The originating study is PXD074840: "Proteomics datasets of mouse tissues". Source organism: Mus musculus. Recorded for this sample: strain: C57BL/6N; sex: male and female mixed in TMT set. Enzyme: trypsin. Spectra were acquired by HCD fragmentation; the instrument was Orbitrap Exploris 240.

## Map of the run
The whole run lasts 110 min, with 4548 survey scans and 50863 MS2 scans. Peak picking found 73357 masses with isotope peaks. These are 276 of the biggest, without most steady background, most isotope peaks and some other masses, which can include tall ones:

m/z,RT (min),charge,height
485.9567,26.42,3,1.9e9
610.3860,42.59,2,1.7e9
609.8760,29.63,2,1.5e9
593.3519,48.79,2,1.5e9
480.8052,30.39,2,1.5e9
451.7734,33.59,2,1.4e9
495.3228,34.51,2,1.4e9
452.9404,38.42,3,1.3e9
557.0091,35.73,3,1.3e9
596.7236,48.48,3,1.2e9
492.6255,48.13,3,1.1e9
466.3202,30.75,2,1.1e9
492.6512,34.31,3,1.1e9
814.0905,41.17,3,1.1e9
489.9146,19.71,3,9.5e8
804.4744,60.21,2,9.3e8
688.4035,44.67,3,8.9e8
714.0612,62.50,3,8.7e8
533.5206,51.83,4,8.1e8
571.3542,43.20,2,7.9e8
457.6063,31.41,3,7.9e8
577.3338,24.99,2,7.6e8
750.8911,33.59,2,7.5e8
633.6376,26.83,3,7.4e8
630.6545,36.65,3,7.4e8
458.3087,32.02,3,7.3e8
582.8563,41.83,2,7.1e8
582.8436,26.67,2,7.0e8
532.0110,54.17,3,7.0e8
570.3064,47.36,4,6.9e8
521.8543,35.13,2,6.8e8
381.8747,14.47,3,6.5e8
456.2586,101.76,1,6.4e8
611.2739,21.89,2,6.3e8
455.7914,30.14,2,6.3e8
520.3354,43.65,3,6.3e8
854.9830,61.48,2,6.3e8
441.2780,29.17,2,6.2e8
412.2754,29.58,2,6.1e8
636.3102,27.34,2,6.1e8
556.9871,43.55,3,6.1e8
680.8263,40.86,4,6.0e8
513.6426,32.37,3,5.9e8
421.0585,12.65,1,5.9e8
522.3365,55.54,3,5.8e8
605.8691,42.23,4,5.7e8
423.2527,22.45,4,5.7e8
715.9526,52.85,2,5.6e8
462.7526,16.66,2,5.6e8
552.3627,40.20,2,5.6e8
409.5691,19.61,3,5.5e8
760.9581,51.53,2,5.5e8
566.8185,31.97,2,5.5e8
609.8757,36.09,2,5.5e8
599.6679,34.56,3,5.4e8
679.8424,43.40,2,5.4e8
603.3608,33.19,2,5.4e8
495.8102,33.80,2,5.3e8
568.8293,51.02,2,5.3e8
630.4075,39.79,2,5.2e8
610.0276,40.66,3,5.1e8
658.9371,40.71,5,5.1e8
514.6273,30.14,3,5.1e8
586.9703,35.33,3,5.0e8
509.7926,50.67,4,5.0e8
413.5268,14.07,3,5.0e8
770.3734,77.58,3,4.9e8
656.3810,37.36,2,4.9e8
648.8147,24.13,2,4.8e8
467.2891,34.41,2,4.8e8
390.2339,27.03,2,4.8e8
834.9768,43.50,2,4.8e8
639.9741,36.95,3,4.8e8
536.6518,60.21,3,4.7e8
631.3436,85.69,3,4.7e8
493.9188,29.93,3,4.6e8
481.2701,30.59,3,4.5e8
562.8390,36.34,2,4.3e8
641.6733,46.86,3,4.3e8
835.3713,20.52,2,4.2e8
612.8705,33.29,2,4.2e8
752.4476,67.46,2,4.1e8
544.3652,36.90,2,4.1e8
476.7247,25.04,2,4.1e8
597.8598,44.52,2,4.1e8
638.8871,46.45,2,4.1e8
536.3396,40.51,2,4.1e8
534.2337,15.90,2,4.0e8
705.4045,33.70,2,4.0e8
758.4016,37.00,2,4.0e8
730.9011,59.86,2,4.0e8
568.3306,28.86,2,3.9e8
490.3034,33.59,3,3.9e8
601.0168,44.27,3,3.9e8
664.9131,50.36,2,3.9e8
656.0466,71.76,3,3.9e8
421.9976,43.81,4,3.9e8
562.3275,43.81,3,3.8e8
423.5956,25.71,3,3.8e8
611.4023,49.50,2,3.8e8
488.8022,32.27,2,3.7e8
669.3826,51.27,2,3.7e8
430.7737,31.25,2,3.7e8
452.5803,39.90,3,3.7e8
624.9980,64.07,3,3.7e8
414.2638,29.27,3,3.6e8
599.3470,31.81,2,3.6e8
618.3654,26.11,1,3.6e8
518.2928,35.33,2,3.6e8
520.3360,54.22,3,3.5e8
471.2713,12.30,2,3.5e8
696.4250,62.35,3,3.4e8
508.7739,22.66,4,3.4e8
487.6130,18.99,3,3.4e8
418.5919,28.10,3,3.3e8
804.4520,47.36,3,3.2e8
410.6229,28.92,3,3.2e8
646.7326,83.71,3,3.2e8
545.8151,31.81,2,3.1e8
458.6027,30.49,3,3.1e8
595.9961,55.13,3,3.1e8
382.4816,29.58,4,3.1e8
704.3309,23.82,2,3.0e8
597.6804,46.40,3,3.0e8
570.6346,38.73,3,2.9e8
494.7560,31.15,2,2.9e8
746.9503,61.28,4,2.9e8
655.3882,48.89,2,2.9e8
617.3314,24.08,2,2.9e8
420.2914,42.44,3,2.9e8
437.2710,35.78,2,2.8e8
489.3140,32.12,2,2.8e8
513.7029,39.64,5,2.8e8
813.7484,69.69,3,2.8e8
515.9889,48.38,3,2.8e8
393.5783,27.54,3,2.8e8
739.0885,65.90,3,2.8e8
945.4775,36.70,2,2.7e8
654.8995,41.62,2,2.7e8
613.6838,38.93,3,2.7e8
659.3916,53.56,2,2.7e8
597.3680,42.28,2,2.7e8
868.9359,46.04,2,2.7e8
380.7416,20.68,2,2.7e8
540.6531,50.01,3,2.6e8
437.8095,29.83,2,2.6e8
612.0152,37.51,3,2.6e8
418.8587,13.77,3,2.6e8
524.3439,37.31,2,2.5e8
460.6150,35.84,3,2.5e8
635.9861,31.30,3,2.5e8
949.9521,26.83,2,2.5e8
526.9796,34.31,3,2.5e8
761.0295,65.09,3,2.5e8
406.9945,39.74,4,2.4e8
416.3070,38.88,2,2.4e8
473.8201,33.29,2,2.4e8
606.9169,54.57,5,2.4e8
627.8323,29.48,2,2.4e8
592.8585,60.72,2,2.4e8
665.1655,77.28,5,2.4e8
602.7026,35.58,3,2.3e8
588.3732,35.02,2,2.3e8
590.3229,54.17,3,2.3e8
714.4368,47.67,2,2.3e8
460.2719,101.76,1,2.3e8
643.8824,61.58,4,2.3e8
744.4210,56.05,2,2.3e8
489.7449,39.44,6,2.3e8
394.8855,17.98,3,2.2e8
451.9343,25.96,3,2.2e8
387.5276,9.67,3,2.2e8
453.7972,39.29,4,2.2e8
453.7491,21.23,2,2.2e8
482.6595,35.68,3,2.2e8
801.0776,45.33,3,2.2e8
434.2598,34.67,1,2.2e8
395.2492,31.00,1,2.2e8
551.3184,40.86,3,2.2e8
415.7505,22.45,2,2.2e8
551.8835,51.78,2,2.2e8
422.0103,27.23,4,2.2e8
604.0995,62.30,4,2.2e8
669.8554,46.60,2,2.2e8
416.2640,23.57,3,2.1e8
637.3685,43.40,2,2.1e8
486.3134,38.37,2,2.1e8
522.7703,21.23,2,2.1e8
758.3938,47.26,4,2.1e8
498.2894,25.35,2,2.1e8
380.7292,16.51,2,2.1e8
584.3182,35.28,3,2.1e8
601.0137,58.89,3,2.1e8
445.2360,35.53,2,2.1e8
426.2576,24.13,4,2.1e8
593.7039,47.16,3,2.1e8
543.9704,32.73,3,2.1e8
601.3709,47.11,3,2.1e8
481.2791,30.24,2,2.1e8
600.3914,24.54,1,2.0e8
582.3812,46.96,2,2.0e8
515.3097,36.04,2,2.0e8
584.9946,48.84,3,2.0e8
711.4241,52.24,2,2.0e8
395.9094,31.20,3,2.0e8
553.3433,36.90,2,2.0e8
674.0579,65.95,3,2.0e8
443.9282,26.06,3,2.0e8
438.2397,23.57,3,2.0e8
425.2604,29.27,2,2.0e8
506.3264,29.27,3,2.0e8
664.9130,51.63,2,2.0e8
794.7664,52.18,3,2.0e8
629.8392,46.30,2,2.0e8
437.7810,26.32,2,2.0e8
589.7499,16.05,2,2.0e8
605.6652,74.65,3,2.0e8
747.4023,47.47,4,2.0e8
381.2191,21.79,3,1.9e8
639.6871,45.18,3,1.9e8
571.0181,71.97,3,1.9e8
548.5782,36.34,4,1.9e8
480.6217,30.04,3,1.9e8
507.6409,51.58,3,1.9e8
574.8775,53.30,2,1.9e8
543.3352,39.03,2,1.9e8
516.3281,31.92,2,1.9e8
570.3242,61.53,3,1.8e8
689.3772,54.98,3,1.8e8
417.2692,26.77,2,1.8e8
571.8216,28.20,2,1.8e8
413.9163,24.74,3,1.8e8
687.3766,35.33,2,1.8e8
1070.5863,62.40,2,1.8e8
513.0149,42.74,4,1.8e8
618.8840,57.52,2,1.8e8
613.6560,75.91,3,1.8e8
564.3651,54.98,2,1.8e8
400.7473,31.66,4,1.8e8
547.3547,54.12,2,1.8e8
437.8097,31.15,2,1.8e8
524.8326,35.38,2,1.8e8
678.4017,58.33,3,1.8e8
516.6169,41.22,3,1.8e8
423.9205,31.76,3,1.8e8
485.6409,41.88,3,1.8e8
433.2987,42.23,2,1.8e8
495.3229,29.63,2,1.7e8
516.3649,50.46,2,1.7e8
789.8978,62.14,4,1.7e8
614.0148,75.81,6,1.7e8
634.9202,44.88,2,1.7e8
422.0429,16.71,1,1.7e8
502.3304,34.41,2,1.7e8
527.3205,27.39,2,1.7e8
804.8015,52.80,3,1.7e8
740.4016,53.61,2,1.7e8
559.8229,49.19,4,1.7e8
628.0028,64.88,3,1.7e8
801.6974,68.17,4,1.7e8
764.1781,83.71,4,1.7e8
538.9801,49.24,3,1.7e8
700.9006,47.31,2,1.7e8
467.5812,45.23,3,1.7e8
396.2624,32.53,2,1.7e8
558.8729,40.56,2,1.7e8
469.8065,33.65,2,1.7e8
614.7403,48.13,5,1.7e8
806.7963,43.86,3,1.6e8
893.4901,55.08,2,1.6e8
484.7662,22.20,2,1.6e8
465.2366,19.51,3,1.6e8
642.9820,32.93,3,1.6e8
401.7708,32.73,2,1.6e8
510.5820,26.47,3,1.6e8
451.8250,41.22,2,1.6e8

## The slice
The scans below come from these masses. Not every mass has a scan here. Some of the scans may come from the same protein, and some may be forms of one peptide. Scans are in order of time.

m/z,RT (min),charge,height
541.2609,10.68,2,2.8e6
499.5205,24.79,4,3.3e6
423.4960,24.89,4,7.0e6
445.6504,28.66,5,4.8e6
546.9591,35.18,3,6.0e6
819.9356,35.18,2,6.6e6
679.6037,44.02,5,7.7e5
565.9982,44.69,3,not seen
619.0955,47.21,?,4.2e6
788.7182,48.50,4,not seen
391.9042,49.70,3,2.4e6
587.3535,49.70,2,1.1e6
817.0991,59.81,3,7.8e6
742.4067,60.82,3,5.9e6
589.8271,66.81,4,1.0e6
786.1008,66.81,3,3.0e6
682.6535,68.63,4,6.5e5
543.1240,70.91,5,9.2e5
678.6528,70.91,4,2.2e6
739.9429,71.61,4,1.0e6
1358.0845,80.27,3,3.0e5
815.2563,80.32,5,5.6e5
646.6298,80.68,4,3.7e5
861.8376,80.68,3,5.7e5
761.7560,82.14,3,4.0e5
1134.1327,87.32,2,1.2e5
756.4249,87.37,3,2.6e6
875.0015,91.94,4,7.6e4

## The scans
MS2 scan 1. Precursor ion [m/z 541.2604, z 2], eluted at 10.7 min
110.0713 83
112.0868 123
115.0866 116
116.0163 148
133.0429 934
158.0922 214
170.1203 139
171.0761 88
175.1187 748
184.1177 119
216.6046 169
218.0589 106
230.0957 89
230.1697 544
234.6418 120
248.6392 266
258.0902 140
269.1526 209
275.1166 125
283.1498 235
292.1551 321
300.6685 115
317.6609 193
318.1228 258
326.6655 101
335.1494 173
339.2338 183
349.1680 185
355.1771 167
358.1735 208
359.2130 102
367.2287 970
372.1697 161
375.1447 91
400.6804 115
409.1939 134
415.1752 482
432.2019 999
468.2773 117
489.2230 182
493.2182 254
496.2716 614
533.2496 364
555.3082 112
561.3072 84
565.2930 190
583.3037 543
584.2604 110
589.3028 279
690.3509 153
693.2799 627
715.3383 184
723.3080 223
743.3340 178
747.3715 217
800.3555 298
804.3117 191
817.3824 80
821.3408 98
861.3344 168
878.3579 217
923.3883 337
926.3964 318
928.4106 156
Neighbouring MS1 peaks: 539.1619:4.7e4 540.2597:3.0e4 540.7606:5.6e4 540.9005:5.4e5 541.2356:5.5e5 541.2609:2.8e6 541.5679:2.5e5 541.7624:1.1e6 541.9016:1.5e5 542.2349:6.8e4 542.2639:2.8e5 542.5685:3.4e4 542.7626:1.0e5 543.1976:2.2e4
Call: (tmt)-ETETGC(cam)R
Probability correct: 99%
Protein: Murinoglobulin-1 (Mug1, P28665)
Peak annotations: 112.0868: imm. R-NH3, 133.0429: imm. C(cam), 158.0922: y1-NH3, 175.1187: y1, 230.1697: tag ion, 318.1228: y2-NH3, 335.1494: y2, 359.2130: b1, 375.1447: y3-NH3, 493.2182: y4, 561.3072: a3, 589.3028: b3, 690.3509: b4, 723.3080: y6, 747.3715: b5
Likely co-fragmented peptide: (tmt)-HESC(cam)GQC(cam)TPC(cam)R (3+, m/z 540.90): 432.2019: y3, 496.2716: b2, 533.2496: y4, 583.3037: b3, 693.2799: y5, 743.3340: b4, 800.3555: b5, 821.3408: y6, 878.3579: y7, 928.4106: b6

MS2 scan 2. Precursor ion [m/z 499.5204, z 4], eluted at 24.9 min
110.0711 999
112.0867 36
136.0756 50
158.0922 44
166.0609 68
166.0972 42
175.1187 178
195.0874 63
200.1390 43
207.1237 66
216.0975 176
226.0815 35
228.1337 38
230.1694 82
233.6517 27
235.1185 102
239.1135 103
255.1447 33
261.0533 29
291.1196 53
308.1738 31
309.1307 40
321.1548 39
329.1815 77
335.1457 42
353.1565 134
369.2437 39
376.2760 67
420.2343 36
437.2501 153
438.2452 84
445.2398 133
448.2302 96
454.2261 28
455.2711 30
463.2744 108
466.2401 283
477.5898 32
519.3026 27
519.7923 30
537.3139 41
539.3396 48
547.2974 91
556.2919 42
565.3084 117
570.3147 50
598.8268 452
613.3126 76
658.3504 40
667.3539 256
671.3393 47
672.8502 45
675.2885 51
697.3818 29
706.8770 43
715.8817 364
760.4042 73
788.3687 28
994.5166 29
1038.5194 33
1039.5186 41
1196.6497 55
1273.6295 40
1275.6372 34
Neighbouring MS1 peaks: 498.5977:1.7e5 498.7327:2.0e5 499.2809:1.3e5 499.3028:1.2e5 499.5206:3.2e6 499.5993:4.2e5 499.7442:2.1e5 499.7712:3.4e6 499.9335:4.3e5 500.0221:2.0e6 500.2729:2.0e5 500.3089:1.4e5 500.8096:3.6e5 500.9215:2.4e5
Call: HTNLVPHGTEK(tmt)DVYR
Probability correct: 99%
Protein: Murinoglobulin-1 (Mug1, P28665)
Peak annotations: 110.0711: imm. H, 112.0867: imm. R-NH3, 136.0756: imm. Y, 158.0922: y1-NH3, 175.1187: y1, 195.0874: internal HG, 200.1390: internal NL-CO, 207.1237: internal PH-CO, 216.0975: internal TN, 228.1337: internal NL, 230.1694: tag ion, 235.1185: internal PH, 239.1135: b2, 321.1548: y2-NH3, 329.1815: internal TNL, 335.1457: b3-H2O, 353.1565: b3, 437.2501: y3, 438.2452: a4, 445.2398: y9+++, 448.2302: b4-H2O, 455.2711: y5++, 466.2401: b4, 477.5898: y10+++, 519.7923: y6++, 537.3139: a5, 547.2974: b5-H2O, 565.3084: b5, 570.3147: y7++, 598.8268: y8++, 658.3504: y9-H2O++, 667.3539: y9++, 706.8770: y10-H2O++, 715.8817: y10++, 1196.6497: y8

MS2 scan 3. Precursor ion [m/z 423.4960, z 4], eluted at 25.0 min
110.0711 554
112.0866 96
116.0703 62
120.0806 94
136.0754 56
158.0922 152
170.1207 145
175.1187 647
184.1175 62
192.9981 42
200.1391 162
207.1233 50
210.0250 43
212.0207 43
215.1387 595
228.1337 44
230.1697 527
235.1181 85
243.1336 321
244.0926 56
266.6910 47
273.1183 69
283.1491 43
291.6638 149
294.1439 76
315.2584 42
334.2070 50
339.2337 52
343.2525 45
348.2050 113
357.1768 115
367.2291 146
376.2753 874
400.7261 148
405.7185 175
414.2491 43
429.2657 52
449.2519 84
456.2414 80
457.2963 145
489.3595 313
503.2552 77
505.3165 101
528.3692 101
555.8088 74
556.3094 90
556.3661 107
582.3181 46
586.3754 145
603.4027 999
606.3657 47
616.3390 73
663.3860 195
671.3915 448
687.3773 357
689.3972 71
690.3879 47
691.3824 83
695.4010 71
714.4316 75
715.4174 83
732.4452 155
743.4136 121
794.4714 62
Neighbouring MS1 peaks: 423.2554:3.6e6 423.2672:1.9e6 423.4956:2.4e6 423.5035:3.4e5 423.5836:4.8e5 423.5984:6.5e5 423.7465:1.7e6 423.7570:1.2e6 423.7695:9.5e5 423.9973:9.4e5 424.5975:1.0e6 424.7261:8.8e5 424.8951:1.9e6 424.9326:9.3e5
Call: (tmt)-HTNLVPHGTEK(tmt)
Probability correct: 99%
Protein: Murinoglobulin-1 (Mug1, P28665)
Peak annotations: 110.0711: imm. H, 184.1175: b1++, 230.1697: tag ion, 283.1491: b3-NH3++, 291.6638: b3++, 339.2337: a1, 348.2050: b4++, 367.2291: b1, 376.2753: y1, 400.7261: y5++, 449.2519: y6++, 505.3165: y2, 582.3181: b3, 606.3657: y3, 663.3860: y4, 695.4010: b4, 794.4714: b5

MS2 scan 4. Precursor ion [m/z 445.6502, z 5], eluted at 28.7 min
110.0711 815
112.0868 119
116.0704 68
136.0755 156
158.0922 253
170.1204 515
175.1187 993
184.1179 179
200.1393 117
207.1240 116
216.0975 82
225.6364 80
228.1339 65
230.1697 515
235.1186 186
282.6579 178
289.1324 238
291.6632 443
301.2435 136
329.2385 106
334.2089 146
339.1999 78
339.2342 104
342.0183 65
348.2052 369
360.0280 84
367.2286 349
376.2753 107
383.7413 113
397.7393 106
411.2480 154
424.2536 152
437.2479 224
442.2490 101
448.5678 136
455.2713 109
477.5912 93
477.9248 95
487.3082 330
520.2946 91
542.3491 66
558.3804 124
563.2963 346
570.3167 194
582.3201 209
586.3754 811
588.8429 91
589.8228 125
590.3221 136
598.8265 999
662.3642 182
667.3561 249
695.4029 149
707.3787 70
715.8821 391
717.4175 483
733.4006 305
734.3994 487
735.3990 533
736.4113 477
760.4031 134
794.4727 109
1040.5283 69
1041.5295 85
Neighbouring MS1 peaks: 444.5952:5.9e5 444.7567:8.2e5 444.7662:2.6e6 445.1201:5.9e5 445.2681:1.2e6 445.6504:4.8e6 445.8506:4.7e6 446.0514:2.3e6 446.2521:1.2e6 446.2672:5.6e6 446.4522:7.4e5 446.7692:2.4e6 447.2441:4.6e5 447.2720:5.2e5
Against scan 2, the neutral mass is about 229.16 Da heavier. The peaks in common include scan 2's y1, y3, y5++, y7++, y8++, y9++, y10++ and y10+++. Shifted by that mass: that scan's b3 to 582.3201, b4 to 695.4029, b5 to 794.4727.
Call: (tmt)-HTNLVPHGTEK(tmt)DVYR
Probability correct: 99%
Protein: Murinoglobulin-1 (Mug1, P28665)
Peak annotations: 110.0711: imm. H, 112.0868: imm. R-NH3, 136.0755: imm. Y, 158.0922: y1-NH3, 175.1187: y1, 184.1179: b1++, 200.1393: internal NL-CO, 207.1240: internal PH-CO, 216.0975: internal TN, 225.6364: b2-H2O++, 228.1339: internal NL, 230.1697: tag ion, 235.1186: internal PH, 282.6579: b3-H2O++, 291.6632: b3++, 339.1999: b4-H2O++, 339.2342: a1, 348.2052: b4++, 367.2286: b1, 397.7393: b5++, 424.2536: internal NLVP, 437.2479: y3, 442.2490: precursor-NH3^5, 455.2713: y5++, 477.5912: y10+++, 477.9248: y10+++ 13C, 487.3082: internal EK(tmt), 570.3167: y7++, 582.3201: b3, 589.8228: y8-H2O++, 590.3221: y8-H2O++ 13C, 598.8265: y8++, 667.3561: y9++, 695.4029: b4, 715.8821: y10++, 794.4727: b5

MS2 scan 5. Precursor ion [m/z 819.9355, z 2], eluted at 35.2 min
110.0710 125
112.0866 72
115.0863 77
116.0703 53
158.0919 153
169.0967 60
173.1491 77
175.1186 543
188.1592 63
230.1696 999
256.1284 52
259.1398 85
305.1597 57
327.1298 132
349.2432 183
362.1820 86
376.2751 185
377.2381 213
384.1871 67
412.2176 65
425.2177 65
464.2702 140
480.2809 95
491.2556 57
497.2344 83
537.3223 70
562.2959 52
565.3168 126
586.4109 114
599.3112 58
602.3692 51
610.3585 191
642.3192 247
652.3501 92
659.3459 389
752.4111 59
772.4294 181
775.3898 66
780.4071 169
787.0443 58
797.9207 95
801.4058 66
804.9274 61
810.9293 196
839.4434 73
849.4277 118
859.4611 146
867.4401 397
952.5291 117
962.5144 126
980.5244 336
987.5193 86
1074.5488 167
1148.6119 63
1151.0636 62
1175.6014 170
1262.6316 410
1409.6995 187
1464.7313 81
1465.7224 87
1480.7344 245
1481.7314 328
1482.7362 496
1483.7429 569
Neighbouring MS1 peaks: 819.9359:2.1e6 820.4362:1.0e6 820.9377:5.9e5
Call: (tmt)-FSTSQSLPASQTR
Probability correct: 99%
Protein: Murinoglobulin-1 (Mug1, P28665)
Peak annotations: 112.0866: imm. R-NH3, 158.0919: y1-NH3, 169.0967: internal PA, 175.1186: y1, 230.1696: tag ion, 256.1284: internal PAS, 259.1398: y2-NH3, 349.2432: a1, 377.2381: b1, 384.1871: internal PASQ, 464.2702: b2, 491.2556: y4, 537.3223: a3, 562.2959: y5, 565.3168: b3, 642.3192: y6-NH3, 652.3501: b4, 659.3459: y6, 752.4111: a5, 772.4294: y7, 780.4071: b5, 810.9293: precursor-H2O++, 839.4434: a6, 849.4277: b6-H2O, 859.4611: y8, 867.4401: b6, 952.5291: a7, 962.5144: b7-H2O, 980.5244: b7, 987.5193: y9, 1074.5488: y10, 1148.6119: b9, 1175.6014: y11, 1262.6316: y12

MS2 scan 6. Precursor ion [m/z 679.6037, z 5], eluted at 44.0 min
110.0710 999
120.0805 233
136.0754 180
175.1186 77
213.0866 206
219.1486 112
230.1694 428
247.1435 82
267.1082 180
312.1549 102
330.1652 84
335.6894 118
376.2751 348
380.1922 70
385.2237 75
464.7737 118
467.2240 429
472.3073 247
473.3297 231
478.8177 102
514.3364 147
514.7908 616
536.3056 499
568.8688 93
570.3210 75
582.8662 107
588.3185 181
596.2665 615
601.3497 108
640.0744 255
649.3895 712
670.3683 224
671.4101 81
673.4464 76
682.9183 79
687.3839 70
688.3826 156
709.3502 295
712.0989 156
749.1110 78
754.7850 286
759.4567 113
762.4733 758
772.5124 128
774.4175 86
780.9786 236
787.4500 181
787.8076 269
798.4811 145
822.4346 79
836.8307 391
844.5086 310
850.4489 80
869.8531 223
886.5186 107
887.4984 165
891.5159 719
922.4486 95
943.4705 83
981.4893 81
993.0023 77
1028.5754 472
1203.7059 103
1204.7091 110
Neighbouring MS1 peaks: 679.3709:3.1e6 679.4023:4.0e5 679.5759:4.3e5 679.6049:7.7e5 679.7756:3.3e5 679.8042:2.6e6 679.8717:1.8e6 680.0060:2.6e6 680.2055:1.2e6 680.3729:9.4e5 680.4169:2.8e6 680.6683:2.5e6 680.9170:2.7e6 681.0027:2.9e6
Call: NK(tmt)ESVVFVQTDK(tmt)PVYK(tmt)PGQSVK(tmt)
Probability correct: 99%
Protein: Murinoglobulin-1 (Mug1, P28665) (or a close relative)
Peak annotations: 120.0805: imm. F, 136.0754: imm. Y, 230.1694: tag ion, 335.6894: b4-H2O++, 376.2751: y1, 385.2237: b5-H2O++, 472.3073: b2, 601.3497: b3, 640.0744: y11+++, 670.3683: b4-H2O, 682.9183: y8++, 688.3826: b4, 712.0989: y13+++, 754.7850: y14+++, 759.4567: a5, 780.9786: y10++, 787.4500: b5, 787.8076: y15+++, 836.8307: y16+++, 844.5086: y6, 869.8531: y17+++, 886.5186: b6

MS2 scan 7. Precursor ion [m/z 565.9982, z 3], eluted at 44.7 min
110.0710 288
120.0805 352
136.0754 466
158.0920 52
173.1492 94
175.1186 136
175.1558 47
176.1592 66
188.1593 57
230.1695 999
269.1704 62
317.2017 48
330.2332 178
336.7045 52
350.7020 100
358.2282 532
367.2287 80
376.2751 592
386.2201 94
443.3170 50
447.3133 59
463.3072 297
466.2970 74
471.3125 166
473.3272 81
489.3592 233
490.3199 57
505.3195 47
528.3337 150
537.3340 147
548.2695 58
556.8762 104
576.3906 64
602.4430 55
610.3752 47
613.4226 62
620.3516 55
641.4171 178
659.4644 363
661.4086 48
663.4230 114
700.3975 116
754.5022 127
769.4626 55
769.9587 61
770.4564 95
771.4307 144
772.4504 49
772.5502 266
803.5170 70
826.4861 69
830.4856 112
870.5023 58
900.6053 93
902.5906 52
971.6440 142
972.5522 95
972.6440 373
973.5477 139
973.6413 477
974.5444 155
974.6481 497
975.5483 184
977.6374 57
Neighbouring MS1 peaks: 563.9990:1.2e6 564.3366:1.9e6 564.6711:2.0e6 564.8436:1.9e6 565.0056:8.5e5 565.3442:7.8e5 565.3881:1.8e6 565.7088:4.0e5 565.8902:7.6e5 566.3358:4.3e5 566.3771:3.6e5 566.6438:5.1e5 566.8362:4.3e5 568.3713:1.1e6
Call: (tmt)-HVAYAVYSLSK(tmt)
Probability correct: 99%
Protein: Murinoglobulin-1 (Mug1, P28665) (or a close relative)
Peak annotations: 110.0710: imm. H, 136.0754: imm. Y, 230.1695: tag ion, 269.1704: b3++, 350.7020: b4++, 367.2287: b1, 376.2751: y1, 386.2201: b5++, 463.3072: y2, 466.2970: b2, 537.3340: b3, 576.3906: y3, 663.4230: y4, 700.3975: b4, 771.4307: b5, 826.4861: y5, 870.5023: b6

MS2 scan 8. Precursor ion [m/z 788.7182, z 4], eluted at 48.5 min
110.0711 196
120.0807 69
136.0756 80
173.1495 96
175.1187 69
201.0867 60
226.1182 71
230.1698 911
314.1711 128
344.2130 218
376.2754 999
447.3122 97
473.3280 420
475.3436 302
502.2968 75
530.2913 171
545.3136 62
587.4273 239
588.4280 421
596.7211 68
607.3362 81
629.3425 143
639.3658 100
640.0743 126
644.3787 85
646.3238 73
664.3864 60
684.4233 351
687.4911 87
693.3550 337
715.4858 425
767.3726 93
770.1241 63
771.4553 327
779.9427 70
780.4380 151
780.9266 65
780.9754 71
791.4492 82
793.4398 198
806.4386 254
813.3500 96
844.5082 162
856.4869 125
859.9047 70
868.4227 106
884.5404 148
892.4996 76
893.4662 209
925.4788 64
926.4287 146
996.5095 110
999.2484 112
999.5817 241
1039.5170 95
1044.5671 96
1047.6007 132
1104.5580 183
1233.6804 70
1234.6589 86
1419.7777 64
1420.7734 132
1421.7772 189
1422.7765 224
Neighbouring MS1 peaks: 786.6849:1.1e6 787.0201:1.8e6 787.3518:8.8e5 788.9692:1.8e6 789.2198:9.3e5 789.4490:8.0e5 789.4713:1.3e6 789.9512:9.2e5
Compared with scan 6, the neutral mass is about 242.14 Da lighter. Shared peaks include that scan's y1, y6, y10++ and y11+++. Moved by the same mass: that scan's b5 to 545.3136 (b3 here), b6 to 644.3787 (b4 here).
Call: (tmt)-ESVVFVQTDK(tmt)PVYK(tmt)PGQSVK(tmt)
Probability correct: 90%
Protein: Murinoglobulin-1 (Mug1, P28665) (or a close relative)
Peak annotations: 120.0807: imm. F, 136.0756: imm. Y, 230.1698: tag ion, 376.2754: y1, 475.3436: y2, 545.3136: b3, 640.0743: y11+++, 644.3787: b4, 770.1241: b14+++, 780.9754: y10++, 791.4492: b5, 844.5082: y6, 1234.6589: b9

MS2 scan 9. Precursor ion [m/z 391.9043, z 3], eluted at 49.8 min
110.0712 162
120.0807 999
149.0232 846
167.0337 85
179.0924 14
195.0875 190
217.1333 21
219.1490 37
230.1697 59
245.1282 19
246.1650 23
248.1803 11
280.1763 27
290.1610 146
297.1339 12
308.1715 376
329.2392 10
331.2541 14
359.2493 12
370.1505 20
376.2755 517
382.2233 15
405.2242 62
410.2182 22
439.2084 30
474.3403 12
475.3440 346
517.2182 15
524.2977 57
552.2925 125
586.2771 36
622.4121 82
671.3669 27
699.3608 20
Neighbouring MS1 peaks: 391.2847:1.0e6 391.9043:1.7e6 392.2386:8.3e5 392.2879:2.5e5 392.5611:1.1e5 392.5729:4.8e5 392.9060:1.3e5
Call: HGIPFFVK(tmt)
Probability correct: 99%
Protein: Murinoglobulin-1 (Mug1, P28665) (or a close relative)
Peak annotations: 110.0712: imm. H, 120.0807: imm. F, 195.0875: b2, 217.1333: internal PF-CO, 230.1697: tag ion, 245.1282: internal PF, 280.1763: a3, 290.1610: b3-H2O, 308.1715: b3, 359.2493: y1-NH3, 376.2755: y1, 405.2242: b4, 475.3440: y2, 524.2977: a5, 552.2925: b5, 622.4121: y3, 671.3669: a6, 699.3608: b6

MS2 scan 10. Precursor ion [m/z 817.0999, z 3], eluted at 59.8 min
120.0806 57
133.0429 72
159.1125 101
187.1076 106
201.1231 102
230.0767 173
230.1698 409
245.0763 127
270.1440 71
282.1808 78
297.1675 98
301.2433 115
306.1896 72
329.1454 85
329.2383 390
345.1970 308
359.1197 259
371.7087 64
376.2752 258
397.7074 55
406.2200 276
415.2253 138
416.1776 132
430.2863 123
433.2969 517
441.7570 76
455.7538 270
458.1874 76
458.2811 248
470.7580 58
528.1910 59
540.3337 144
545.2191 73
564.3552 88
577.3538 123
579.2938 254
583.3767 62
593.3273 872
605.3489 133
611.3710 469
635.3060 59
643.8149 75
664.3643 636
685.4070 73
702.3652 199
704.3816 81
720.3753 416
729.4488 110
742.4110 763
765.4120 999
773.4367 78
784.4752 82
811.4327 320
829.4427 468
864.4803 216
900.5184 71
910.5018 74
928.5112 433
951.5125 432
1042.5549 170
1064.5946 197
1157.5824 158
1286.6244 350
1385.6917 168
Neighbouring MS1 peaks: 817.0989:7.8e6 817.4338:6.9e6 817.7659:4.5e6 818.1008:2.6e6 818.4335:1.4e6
Call: (tmt)-VPNAMSVNDEVLSVTAC(cam)GK(tmt)
Probability correct: 99%
Protein: Murinoglobulin-1 (Mug1, P28665)
Peak annotations: 133.0429: imm. C(cam), 159.1125: internal SV-CO, 187.1076: internal SV, 201.1231: internal LS, 230.0767: internal ND, 230.1698: tag ion, 245.0763: internal DE, 297.1675: y3++, 301.2433: a1, 329.1454: internal VND, 329.2383: b1, 359.1197: internal NDE, 376.2752: y1, 416.1776: internal SVND, 433.2969: y2, 458.1874: internal VNDE, 540.3337: b3, 583.3767: a4, 593.3273: y3, 611.3710: b4, 664.3643: y4, 742.4110: b5, 765.4120: y5, 829.4427: b6, 864.4803: y6, 900.5184: a7, 910.5018: b7-H2O, 928.5112: b7, 951.5125: y7, 1042.5549: b8, 1064.5946: y8, 1157.5824: b9, 1286.6244: b10, 1385.6917: b11

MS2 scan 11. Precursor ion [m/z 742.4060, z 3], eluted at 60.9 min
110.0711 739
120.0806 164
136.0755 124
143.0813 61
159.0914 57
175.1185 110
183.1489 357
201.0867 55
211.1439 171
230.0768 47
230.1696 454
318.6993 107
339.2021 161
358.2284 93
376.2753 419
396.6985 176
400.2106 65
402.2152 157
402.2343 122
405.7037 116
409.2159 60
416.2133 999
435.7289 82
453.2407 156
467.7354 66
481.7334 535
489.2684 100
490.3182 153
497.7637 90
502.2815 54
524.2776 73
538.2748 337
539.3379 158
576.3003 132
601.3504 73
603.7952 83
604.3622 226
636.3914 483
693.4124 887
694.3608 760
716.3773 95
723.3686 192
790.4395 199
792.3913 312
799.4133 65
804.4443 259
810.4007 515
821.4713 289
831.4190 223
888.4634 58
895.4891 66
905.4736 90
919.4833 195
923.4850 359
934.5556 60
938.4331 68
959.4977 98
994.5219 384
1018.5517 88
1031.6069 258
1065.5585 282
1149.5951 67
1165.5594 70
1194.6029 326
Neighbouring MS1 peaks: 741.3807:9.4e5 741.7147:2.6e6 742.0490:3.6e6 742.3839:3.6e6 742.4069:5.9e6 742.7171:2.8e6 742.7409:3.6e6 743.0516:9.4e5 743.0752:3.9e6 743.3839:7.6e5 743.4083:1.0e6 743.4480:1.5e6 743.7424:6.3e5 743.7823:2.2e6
Call: (tmt)-QMSFSLAAEPIQGPYK(tmt)
Probability correct: 99%
Protein: Murinoglobulin-1 (Mug1, P28665) (or a close relative)
Peak annotations: 120.0806: imm. F, 136.0755: imm. Y, 143.0813: internal AA, 183.1489: internal PI-CO, 201.0867: internal AE, 211.1439: internal PI, 230.1696: tag ion, 318.6993: y3++, 339.2021: internal PIQ, 358.2284: b1, 376.2753: y1, 489.2684: b2, 539.3379: y2, 576.3003: b3, 636.3914: y3, 693.4124: y4, 723.3686: b4, 792.3913: b5-H2O, 804.4443: y5-NH3, 810.4007: b5, 821.4713: y5, 895.4891: a6, 905.4736: b6-H2O, 923.4850: b6, 934.5556: y6, 994.5219: b7, 1031.6069: y7, 1065.5585: b8, 1194.6029: b9
Likely co-fragmented peptide: (tmt)-GTGGVDTAAVGAVFDISNADR (3+, m/z 741.38): 175.1185: y1, 502.2815: b4, 601.3504: b5, 716.3773: b6, 888.4634: b8, 959.4977: b9

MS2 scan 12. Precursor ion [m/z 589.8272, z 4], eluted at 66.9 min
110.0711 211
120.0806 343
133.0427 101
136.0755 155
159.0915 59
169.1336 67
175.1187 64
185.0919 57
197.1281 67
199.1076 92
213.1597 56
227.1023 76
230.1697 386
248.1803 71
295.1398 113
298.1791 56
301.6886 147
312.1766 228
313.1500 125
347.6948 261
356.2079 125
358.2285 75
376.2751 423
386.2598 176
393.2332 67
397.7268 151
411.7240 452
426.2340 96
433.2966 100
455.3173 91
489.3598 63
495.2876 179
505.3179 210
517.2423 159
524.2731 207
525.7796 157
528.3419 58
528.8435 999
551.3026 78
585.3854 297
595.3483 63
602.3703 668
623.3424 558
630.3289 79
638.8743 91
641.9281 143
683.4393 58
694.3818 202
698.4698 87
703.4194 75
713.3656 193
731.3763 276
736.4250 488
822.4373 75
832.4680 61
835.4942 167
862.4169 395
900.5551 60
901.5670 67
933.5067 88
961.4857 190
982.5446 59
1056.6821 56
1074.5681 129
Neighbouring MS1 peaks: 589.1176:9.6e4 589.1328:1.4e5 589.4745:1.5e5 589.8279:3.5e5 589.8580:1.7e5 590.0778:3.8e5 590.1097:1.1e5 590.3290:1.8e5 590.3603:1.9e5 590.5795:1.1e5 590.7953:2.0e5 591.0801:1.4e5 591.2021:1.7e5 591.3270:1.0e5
Call: (tmt)-YMVLVPSQLYTETPEK(tmt)
Probability correct: 99%
Protein: Murinoglobulin-1 (Mug1, P28665) (or a close relative)
Peak annotations: 136.0755: imm. Y, 230.1697: tag ion, 295.1398: internal PSQ-H2O, 301.6886: y3++, 313.1500: internal PSQ, 376.2751: y1, 393.2332: b1, 426.2340: internal PSQL, 505.3179: y2, 524.2731: b2, 595.3483: a3, 602.3703: y3, 623.3424: b3, 703.4194: y4, 736.4250: b4, 832.4680: y5, 835.4942: b5, 933.5067: y6

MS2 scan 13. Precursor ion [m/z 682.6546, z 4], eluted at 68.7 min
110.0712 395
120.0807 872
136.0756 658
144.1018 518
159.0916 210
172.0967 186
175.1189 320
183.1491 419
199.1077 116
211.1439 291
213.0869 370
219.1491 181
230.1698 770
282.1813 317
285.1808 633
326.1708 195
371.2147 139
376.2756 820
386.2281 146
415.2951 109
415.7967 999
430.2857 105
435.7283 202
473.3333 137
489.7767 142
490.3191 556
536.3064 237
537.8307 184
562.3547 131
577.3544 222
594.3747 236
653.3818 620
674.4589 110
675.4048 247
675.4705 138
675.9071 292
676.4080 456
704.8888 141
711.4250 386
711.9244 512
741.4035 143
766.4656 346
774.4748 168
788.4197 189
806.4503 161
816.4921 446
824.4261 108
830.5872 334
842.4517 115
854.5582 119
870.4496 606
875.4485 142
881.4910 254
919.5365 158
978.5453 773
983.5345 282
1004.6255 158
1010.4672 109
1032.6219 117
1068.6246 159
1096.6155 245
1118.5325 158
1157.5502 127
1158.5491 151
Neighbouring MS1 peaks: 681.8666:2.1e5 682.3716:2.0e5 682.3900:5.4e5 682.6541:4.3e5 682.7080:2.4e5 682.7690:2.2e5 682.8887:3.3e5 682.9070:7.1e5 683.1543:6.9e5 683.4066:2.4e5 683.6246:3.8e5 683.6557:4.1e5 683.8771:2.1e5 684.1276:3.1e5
Call: M(ox)LRPLNELLPLAYIEDPK(tmt)K(tmt)
Probability correct: 70%
Other contenders: MLRP(ox)LNELLPLAYIEDPK(tmt)K(tmt) - 25%
Protein: Murinoglobulin-1 (Mug1, P28665)
Peak annotations under the best match: 136.0756: imm. Y, 230.1698: tag ion, 282.1813: internal PLA, 376.2756: y1, 415.7967: y3++, 435.7283: b7++, 537.8307: y5++, 594.3747: y6++, 675.9071: y7++, 676.4080: y7++ 13C, 711.4250: y8++, 711.9244: y8++ 13C, 741.4035: b6, 806.4503: b7-CH4SO, 816.4921: y10++, 830.5872: y3, 842.4517: a7, 870.4496: b7, 919.5365: b8-CH4SO, 983.5345: b8, 1032.6219: b9-CH4SO, 1068.6246: a9, 1096.6155: b9

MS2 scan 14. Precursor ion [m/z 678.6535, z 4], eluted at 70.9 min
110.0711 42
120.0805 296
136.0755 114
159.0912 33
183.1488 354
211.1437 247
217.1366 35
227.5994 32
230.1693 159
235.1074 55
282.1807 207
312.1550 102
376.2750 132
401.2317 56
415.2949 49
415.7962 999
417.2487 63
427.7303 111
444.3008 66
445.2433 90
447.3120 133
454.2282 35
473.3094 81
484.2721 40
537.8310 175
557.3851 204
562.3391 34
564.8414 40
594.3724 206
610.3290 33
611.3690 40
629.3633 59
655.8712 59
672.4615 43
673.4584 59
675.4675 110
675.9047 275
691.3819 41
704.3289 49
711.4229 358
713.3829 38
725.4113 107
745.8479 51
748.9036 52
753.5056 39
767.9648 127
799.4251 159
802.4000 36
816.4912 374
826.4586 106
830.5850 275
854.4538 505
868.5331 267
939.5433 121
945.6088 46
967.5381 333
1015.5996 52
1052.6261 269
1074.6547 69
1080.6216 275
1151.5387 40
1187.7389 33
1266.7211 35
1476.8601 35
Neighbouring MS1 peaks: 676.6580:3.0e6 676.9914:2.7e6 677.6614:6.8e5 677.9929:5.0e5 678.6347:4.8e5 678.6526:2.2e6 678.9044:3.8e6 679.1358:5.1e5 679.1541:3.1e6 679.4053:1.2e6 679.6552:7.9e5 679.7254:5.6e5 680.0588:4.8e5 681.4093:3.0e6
Call: MLRPLNELLPLAYIEDPK(tmt)K(tmt)
Probability correct: 99%
Protein: Murinoglobulin-1 (Mug1, P28665)
Peak annotations: 136.0755: imm. Y, 183.1488: internal PL-CO, 211.1437: internal PL, 217.1366: a2, 230.1693: tag ion, 235.1074: internal AY, 282.1807: internal PLA, 376.2750: y1, 401.2317: b3, 415.7962: y3++, 427.7303: b7++, 445.2433: internal PLAY, 454.2282: internal PLNE, 473.3094: y4++, 484.2721: b8++, 537.8310: y5++, 594.3724: y6++, 611.3690: b5, 675.9047: y7++, 711.4229: y8++, 725.4113: b6, 767.9648: y9++, 816.4912: y10++, 826.4586: a7, 830.5850: y3, 854.4538: b7, 939.5433: a8, 945.6088: y4, 967.5381: b8, 1052.6261: a9, 1074.6547: y5, 1080.6216: b9, 1187.7389: y6

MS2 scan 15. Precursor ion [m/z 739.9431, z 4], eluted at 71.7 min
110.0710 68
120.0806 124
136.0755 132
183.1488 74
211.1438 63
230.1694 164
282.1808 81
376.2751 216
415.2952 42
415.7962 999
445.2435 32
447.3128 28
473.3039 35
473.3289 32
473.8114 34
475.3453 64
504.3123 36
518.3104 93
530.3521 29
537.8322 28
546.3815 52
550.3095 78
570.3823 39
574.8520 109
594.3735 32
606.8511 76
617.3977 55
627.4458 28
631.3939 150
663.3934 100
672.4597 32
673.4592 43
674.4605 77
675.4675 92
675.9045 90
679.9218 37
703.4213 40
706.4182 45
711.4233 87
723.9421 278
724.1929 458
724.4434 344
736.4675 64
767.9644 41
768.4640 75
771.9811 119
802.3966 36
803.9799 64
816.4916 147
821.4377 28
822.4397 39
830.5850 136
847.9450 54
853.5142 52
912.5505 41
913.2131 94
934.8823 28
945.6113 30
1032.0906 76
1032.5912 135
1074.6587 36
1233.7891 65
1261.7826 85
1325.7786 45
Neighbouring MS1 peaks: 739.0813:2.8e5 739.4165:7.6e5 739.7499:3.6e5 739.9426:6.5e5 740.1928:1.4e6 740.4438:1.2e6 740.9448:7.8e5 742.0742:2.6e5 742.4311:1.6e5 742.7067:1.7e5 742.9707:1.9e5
Against scan 14, this peptide measures about 245.16 Da heavier. The peaks in common include that scan's y4, y5, y5++, y6++, y7++, y8++, y9++ and y10++. Moved by the same mass, divided by the ion's charge: that scan's b7++ to 550.3095, b8++ to 606.8511, b9 to 1325.7786.
Call: (tmt)-M(ox)LRPLNELLPLAYIEDPK(tmt)K(tmt)
Probability correct: 99%
Protein: Murinoglobulin-1 (Mug1, P28665)
Peak annotations: 136.0755: imm. Y, 183.1488: internal PL-CO, 211.1438: internal PL, 230.1694: tag ion, 282.1808: internal PLA, 376.2751: y1, 415.7962: y3++, 445.2435: internal PLAY, 537.8322: y5++, 550.3095: b7++, 594.3735: y6++, 606.8511: b8++, 663.3934: b9++, 675.9045: y7++, 711.4233: y8++, 723.9421: precursor-CH4SO++++, 724.1929: precursor-CH4SO++++ 13C, 724.4434: precursor-CH4SO++++ 13C2, 767.9644: y9++, 768.4640: b11++, 803.9799: b12++, 816.4916: y10++, 830.5850: y3, 945.6113: y4, 1074.6587: y5, 1261.7826: b9-CH4SO, 1325.7786: b9

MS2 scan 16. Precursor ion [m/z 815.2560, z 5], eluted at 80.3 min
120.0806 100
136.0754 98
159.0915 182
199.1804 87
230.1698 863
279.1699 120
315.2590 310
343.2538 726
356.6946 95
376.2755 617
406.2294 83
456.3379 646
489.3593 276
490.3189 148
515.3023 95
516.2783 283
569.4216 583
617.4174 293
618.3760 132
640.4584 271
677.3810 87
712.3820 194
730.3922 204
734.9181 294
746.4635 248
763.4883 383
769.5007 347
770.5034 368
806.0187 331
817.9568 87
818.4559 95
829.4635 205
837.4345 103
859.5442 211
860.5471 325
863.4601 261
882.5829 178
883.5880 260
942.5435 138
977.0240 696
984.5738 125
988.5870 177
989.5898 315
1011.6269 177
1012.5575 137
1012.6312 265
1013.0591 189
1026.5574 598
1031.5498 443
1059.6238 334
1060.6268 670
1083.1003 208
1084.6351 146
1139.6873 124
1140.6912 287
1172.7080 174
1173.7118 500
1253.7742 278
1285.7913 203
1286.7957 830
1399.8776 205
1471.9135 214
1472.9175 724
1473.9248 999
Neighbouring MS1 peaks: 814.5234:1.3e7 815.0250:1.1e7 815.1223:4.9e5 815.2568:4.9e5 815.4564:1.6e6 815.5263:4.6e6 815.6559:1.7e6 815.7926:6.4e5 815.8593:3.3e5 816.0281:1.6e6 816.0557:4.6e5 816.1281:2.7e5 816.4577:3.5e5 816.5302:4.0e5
Call: (tmt)-AVDQSVLLLK(tmt)PESELSPSWIYNLPGMQQNK(tmt)
Probability correct: 90%
Protein: Murinoglobulin-1 (Mug1, P28665)
Peak annotations: 136.0754: imm. Y, 159.0915: imm. W, 230.1698: tag ion, 376.2755: y1, 490.3189: y2, 515.3023: b3, 516.2783: y7++, 618.3760: y3, 712.3820: b5-H2O, 730.3922: b5, 763.4883: b10++, 829.4635: b6, 942.5435: b7, 984.5738: b14++, 1031.5498: y7, 1084.6351: b16++
Likely co-fragmented peptide: (tmt)-ILLAELEQLK(tmt) (2+, m/z 814.52): 456.3379: b2, 489.3593: y2, 569.4216: b3, 617.4174: y3, 640.4584: b4, 746.4635: y4, 769.5007: b5, 859.5442: y5, 882.5829: b6, 988.5870: y6, 1011.6269: b7, 1059.6238: y7, 1139.6873: b8, 1172.7080: y8, 1285.7913: y9

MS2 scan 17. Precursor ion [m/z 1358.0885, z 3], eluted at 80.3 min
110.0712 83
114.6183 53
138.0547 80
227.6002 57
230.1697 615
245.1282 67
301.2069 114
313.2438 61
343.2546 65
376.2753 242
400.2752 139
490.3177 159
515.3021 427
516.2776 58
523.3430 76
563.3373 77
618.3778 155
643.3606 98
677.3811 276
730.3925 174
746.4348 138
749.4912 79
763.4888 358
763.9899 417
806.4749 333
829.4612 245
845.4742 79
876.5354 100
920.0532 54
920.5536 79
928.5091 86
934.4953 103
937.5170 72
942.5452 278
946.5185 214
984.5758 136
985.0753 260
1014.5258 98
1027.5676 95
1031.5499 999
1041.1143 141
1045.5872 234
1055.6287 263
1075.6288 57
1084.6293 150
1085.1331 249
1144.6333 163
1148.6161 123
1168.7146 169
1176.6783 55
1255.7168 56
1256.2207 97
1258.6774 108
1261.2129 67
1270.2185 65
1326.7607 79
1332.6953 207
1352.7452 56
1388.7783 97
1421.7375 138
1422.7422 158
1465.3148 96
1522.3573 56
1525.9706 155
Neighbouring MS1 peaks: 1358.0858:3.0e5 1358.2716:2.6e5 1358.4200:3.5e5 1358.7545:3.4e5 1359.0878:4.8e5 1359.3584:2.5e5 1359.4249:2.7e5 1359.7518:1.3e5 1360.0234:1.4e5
Same neutral mass as scan 16, at another charge and at about the same time. Shared peaks include that scan's b10++, b14++, b16++, y1, y2, y3, y7 and y7++.
Call: (tmt)-AVDQSVLLLK(tmt)PESELSPSWIYNLPGMQQNK(tmt)
Probability correct: 99%
Protein: Murinoglobulin-1 (Mug1, P28665)
Peak annotations: 230.1697: tag ion, 301.2069: b1, 376.2753: y1, 400.2752: b2, 490.3177: y2, 515.3021: b3, 516.2776: y7++, 618.3778: y3, 643.3606: b4, 730.3925: b5, 746.4348: y4, 763.4888: b10++, 763.9899: b10++ 13C, 829.4612: b6, 876.5354: b12++, 920.0532: b13++, 920.5536: b13++ 13C, 934.4953: y6, 942.5452: b7, 984.5758: b14++, 985.0753: b14++ 13C, 1014.5258: y7-NH3, 1031.5499: y7, 1041.1143: b15++, 1055.6287: b8, 1075.6288: b16-H2O++, 1084.6293: b16++, 1085.1331: b16++ 13C, 1144.6333: y8, 1168.7146: b9, 1176.6783: b18++, 1258.6774: y9, 1421.7375: y10, 1422.7422: y10 13C, 1525.9706: b10

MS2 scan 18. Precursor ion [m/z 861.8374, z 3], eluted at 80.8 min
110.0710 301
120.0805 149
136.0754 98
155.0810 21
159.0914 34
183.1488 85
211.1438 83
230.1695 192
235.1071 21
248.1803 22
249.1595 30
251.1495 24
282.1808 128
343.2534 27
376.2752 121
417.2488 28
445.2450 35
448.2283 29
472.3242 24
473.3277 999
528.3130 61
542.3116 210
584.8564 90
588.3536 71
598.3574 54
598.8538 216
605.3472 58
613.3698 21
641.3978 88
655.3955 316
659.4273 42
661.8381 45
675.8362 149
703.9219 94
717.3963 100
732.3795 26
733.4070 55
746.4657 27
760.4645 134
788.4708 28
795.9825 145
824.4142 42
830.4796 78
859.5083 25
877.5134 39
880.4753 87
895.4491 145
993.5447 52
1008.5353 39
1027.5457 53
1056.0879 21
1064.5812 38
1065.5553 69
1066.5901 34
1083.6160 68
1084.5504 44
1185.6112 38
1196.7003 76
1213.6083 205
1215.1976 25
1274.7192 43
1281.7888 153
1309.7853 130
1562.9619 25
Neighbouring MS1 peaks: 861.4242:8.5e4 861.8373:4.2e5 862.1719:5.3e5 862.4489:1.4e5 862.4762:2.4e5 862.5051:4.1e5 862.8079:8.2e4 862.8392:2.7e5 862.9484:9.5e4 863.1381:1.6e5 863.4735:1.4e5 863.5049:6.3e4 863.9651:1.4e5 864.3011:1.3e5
Call: (tmt)-MLRPLNELLPLAYIEDPK(tmt)
Probability correct: 99%
Protein: Murinoglobulin-1 (Mug1, P28665)
Peak annotations: 136.0754: imm. Y, 183.1488: internal PL-CO, 211.1438: internal PL, 230.1695: tag ion, 235.1071: internal AY, 282.1808: internal PLA, 376.2752: y1, 445.2450: internal PLAY, 473.3277: y2, 542.3116: b7++, 588.3536: y3, 598.8538: b8++, 613.3698: b3-NH3, 655.3955: b9++, 703.9219: b10++, 717.3963: y4, 760.4645: b11++, 795.9825: b12++, 830.4796: y5, 877.5134: b13++, 993.5447: y6, 1056.0879: b16++, 1064.5812: y7, 1066.5901: b7-NH3, 1083.6160: b7, 1196.7003: b8, 1274.7192: y9, 1281.7888: a9, 1309.7853: b9

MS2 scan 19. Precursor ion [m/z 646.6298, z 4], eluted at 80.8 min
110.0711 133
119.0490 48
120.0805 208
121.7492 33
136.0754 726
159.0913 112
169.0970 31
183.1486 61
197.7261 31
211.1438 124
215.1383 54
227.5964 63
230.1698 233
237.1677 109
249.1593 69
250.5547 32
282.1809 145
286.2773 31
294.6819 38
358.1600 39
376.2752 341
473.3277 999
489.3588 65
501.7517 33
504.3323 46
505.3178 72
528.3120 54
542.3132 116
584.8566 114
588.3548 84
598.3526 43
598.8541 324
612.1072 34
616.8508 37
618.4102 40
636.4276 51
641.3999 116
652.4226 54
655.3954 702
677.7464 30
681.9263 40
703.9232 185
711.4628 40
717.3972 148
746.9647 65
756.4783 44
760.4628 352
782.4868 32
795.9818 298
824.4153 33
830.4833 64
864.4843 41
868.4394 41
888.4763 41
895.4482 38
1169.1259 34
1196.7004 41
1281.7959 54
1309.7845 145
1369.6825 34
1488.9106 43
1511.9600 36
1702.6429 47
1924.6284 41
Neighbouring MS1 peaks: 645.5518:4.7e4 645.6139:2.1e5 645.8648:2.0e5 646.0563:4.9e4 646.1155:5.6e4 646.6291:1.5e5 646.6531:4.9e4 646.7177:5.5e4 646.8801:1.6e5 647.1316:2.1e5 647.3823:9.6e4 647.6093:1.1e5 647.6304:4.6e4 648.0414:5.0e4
Same neutral mass as scan 18, at another charge and at about the same time. Shared peaks include that scan's b10++, b11++, b12++, y1, y2, y3, y4 and y5.
Call: (tmt)-MLRPLNELLPLAYIEDPK(tmt)
Probability correct: 99%
Protein: Murinoglobulin-1 (Mug1, P28665)
Peak annotations: 136.0754: imm. Y, 183.1486: internal PL-CO, 211.1438: internal PL, 230.1698: tag ion, 237.1677: y2++, 282.1809: internal PLA, 294.6819: y3++, 358.1600: internal IED, 376.2752: y1, 473.3277: y2, 542.3132: b7++, 588.3548: y3, 598.8541: b8++, 655.3954: b9++, 703.9232: b10++, 717.3972: y4, 760.4628: b11++, 795.9818: b12++, 830.4833: y5, 1196.7004: b8, 1281.7959: a9, 1309.7845: b9

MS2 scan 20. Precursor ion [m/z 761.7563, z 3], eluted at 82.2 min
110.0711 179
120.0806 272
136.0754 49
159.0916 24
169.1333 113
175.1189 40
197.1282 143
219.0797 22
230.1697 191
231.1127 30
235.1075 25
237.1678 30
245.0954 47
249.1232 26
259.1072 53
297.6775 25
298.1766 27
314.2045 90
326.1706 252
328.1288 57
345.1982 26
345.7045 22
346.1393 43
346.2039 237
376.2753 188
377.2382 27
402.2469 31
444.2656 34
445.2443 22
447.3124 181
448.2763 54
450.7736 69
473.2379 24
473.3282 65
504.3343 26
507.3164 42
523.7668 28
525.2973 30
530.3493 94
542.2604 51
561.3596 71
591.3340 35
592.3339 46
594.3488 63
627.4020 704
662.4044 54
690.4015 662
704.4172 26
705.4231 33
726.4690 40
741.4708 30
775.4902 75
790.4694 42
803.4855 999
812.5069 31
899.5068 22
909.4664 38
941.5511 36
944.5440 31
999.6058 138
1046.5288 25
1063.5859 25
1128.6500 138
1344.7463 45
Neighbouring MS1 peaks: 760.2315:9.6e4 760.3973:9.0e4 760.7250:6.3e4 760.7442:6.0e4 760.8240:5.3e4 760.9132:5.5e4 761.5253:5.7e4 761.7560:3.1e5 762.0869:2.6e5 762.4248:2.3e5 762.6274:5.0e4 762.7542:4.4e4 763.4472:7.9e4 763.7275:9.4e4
Call: (tmt)-FALEIPVEFSMVPM(ox)AK(tmt)
Probability correct: 99%
Protein: Murinoglobulin-1 (Mug1, P28665)
Peak annotations: 120.0806: imm. F, 169.1333: internal PV-CO, 197.1282: internal PV, 219.0797: internal SM, 230.1697: tag ion, 235.1075: internal FS, 245.0954: internal PM(ox), 297.6775: y3++, 314.2045: y4-CH4SO++, 326.1706: internal PVE, 346.2039: y4++, 376.2753: y1, 377.2382: b1, 447.3124: y2, 448.2763: b2, 473.2379: internal PVEF, 530.3493: y3-CH4SO, 561.3596: b3, 594.3488: y3, 627.4020: y4-CH4SO, 662.4044: a4, 690.4015: b4, 726.4690: y5-CH4SO, 775.4902: a5, 790.4694: y5, 803.4855: b5, 944.5440: y7-CH4SO, 999.6058: b7, 1128.6500: b8, 1344.7463: b10-H2O

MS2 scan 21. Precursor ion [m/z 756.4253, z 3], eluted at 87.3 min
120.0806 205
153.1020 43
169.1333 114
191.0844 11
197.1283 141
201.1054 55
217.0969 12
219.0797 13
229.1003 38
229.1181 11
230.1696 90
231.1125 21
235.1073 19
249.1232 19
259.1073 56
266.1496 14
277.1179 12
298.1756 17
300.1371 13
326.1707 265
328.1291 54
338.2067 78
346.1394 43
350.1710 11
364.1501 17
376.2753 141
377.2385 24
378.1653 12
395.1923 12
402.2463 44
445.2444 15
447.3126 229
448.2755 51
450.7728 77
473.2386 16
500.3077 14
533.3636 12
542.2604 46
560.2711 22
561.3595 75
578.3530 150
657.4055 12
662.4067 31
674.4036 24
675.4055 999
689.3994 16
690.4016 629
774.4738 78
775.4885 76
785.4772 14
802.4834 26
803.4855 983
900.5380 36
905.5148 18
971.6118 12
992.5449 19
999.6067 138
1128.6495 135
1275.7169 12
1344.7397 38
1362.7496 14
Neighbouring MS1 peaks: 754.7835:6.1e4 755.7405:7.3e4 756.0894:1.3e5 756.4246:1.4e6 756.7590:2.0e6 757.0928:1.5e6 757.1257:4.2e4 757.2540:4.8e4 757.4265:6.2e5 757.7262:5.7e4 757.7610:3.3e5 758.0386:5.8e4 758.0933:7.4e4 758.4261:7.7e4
Relative to scan 20, this peptide measures about 15.99 Da lighter. Shared peaks include that scan's b2, b3, b4, b5, b7, b8, y1 and y2. Moved by the same mass, divided by the ion's charge: scan 20's y3 to 578.3530, y4++ to 338.2067, y5 to 774.4738.
Call: (tmt)-FALEIPVEFSMVPMAK(tmt)
Probability correct: 99%
Protein: Murinoglobulin-1 (Mug1, P28665)
Peak annotations: 120.0806: imm. F, 169.1333: internal PV-CO, 191.0844: internal SM-CO, 197.1283: internal PV, 201.1054: internal PM-CO, 217.0969: internal FS-H2O, 219.0797: internal SM, 229.1003: internal PM, 229.1181: internal VE, 230.1696: tag ion, 235.1073: internal FS, 249.1232: internal EF-CO, 259.1073: internal EF-H2O, 277.1179: internal EF, 300.1371: internal PMA, 326.1707: internal PVE, 338.2067: y4++, 346.1394: internal EFS-H2O, 364.1501: internal EFS, 376.2753: y1, 377.2385: b1, 447.3126: y2, 448.2755: b2, 473.2386: internal PVEF, 533.3636: a3, 560.2711: internal PVEFS, 561.3595: b3, 578.3530: y3, 662.4067: a4, 675.4055: y4, 690.4016: b4, 774.4738: y5, 775.4885: a5, 785.4772: b5-H2O, 803.4855: b5, 900.5380: b6, 905.5148: y6, 971.6118: a7, 992.5449: y7, 999.6067: b7, 1128.6495: b8, 1275.7169: b9, 1344.7397: b10-H2O, 1362.7496: b10

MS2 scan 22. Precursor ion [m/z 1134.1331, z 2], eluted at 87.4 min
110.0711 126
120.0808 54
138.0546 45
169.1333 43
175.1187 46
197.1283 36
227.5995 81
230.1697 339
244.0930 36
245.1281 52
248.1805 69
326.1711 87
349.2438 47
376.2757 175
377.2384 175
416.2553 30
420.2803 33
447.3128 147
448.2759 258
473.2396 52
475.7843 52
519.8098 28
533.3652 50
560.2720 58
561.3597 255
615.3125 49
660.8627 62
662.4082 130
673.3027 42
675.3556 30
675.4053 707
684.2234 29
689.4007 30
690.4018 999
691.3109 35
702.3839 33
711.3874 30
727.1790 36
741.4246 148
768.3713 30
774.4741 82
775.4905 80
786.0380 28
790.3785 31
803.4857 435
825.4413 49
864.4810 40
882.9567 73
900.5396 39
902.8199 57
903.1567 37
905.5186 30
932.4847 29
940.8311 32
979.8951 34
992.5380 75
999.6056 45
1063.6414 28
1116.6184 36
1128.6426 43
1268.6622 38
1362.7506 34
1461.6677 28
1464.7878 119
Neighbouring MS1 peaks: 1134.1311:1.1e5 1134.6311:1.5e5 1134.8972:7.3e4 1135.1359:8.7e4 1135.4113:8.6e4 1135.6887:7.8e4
Same neutral mass as scan 21, at another charge and at about the same time. Recurring here: that scan's b8, b10, y1, y2, y4, y5, y6 and y7.
Call: (tmt)-FALEIPVEFSMVPMAK(tmt)
Probability correct: 99%
Protein: Murinoglobulin-1 (Mug1, P28665)
Peak annotations: 120.0808: imm. F, 169.1333: internal PV-CO, 197.1283: internal PV, 230.1697: tag ion, 326.1711: internal PVE, 349.2438: a1, 376.2757: y1, 377.2384: b1, 420.2803: a2, 447.3128: y2, 448.2759: b2, 473.2396: internal PVEF, 533.3652: a3, 560.2720: internal PVEFS, 561.3597: b3, 662.4082: a4, 675.3556: y10-H2O++, 675.4053: y4, 690.4018: b4, 691.3109: internal PVEFSM, 774.4741: y5, 775.4905: a5, 803.4857: b5, 900.5396: b6, 905.5186: y6, 992.5380: y7, 999.6056: b7, 1128.6426: b8, 1268.6622: y9, 1362.7506: b10, 1464.7878: y11

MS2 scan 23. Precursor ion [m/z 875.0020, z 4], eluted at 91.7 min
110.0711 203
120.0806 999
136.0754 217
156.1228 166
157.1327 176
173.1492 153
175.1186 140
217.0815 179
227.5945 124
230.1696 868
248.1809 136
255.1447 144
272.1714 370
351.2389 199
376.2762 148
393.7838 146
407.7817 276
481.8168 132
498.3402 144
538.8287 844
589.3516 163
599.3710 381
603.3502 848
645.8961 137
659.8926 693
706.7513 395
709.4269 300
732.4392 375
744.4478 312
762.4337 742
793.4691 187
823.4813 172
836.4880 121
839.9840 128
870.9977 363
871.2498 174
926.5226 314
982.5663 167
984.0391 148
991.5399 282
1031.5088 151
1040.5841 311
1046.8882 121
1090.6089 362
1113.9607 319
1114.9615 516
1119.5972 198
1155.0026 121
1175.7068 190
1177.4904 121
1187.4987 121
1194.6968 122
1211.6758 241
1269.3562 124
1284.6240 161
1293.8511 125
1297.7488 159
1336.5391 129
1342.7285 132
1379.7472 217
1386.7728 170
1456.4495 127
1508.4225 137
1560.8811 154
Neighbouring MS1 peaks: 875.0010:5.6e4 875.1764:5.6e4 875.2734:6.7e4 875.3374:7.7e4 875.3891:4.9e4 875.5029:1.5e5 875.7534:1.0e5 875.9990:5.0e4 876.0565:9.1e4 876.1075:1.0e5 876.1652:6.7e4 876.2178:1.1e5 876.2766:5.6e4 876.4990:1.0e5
Call: (tmt)-K(tmt)NLFDELVLDK(tmt)DLFQC(cam)VSFIIPR
Probability correct: 99%
Protein: Murinoglobulin-1 (Mug1, P28665)
Peak annotations: 120.0806: imm. F, 175.1186: y1, 230.1696: tag ion, 255.1447: y2-NH3, 272.1714: y2, 351.2389: b2++, 407.7817: b3++, 498.3402: y4, 538.8287: b5++, 603.3502: b6++, 659.8926: b7++, 706.7513: b12+++, 709.4269: b8++, 732.4392: y6, 744.4478: b13+++, 793.4691: b14+++, 823.4813: b10++, 926.5226: y13++, 984.0391: y14++, 991.5399: y8, 1040.5841: y15++, 1119.5972: y9, 1379.7472: y11

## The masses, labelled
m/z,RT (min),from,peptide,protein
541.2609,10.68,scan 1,(tmt)-ETETGC(cam)R,Mug1
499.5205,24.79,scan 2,HTNLVPHGTEK(tmt)DVYR,Mug1
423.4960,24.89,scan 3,(tmt)-HTNLVPHGTEK(tmt),Mug1
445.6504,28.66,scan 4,(tmt)-HTNLVPHGTEK(tmt)DVYR,Mug1
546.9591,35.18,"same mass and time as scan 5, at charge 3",(tmt)-FSTSQSLPASQTR,Mug1
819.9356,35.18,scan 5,(tmt)-FSTSQSLPASQTR,Mug1
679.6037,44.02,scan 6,NK(tmt)ESVVFVQTDK(tmt)PVYK(tmt)PGQSVK(tmt),Mug1 (or a close relative)
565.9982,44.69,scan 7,(tmt)-HVAYAVYSLSK(tmt),Mug1 (or a close relative)
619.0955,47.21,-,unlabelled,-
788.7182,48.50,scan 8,(tmt)-ESVVFVQTDK(tmt)PVYK(tmt)PGQSVK(tmt),Mug1 (or a close relative)
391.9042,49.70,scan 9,HGIPFFVK(tmt),Mug1 (or a close relative)
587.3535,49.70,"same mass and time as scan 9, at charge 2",HGIPFFVK(tmt),Mug1 (or a close relative)
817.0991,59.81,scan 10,(tmt)-VPNAMSVNDEVLSVTAC(cam)GK(tmt),Mug1
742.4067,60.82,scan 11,(tmt)-QMSFSLAAEPIQGPYK(tmt),Mug1 (or a close relative)
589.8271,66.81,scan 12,(tmt)-YMVLVPSQLYTETPEK(tmt),Mug1 (or a close relative)
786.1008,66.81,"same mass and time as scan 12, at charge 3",(tmt)-YMVLVPSQLYTETPEK(tmt),Mug1 (or a close relative)
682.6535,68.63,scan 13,M(ox)LRPLNELLPLAYIEDPK(tmt)K(tmt) (site uncertain),Mug1
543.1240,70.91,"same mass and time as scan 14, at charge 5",MLRPLNELLPLAYIEDPK(tmt)K(tmt),Mug1
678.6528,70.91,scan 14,MLRPLNELLPLAYIEDPK(tmt)K(tmt),Mug1
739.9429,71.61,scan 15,(tmt)-M(ox)LRPLNELLPLAYIEDPK(tmt)K(tmt),Mug1
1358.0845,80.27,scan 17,(tmt)-AVDQSVLLLK(tmt)PESELSPSWIYNLPGMQQNK(tmt),Mug1
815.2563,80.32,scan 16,(tmt)-AVDQSVLLLK(tmt)PESELSPSWIYNLPGMQQNK(tmt),Mug1
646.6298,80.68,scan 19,(tmt)-MLRPLNELLPLAYIEDPK(tmt),Mug1
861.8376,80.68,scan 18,(tmt)-MLRPLNELLPLAYIEDPK(tmt),Mug1
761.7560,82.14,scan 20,(tmt)-FALEIPVEFSMVPM(ox)AK(tmt),Mug1
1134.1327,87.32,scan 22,(tmt)-FALEIPVEFSMVPMAK(tmt),Mug1
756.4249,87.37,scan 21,(tmt)-FALEIPVEFSMVPMAK(tmt),Mug1
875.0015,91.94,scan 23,(tmt)-K(tmt)NLFDELVLDK(tmt)DLFQC(cam)VSFIIPR,Mug1

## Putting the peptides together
- Scans 1, 2, 3, 4, 5, 6, 7, 8, 9, 10, 11, 12, 13, 14, 15, 16, 17, 18, 19, 20, 21, 22 and 23: 16 peptides of Murinoglobulin-1 (Mug1, P28665). These scans cover residues 31-46, 71-93, 124-145, 154-172, 189-204, 235-253, 271-277, 351-358, 436-446, 516-531, 564-576, 591-620 and 645-659 of its 1476 residues. 6 of the peptides could also come from a close relative.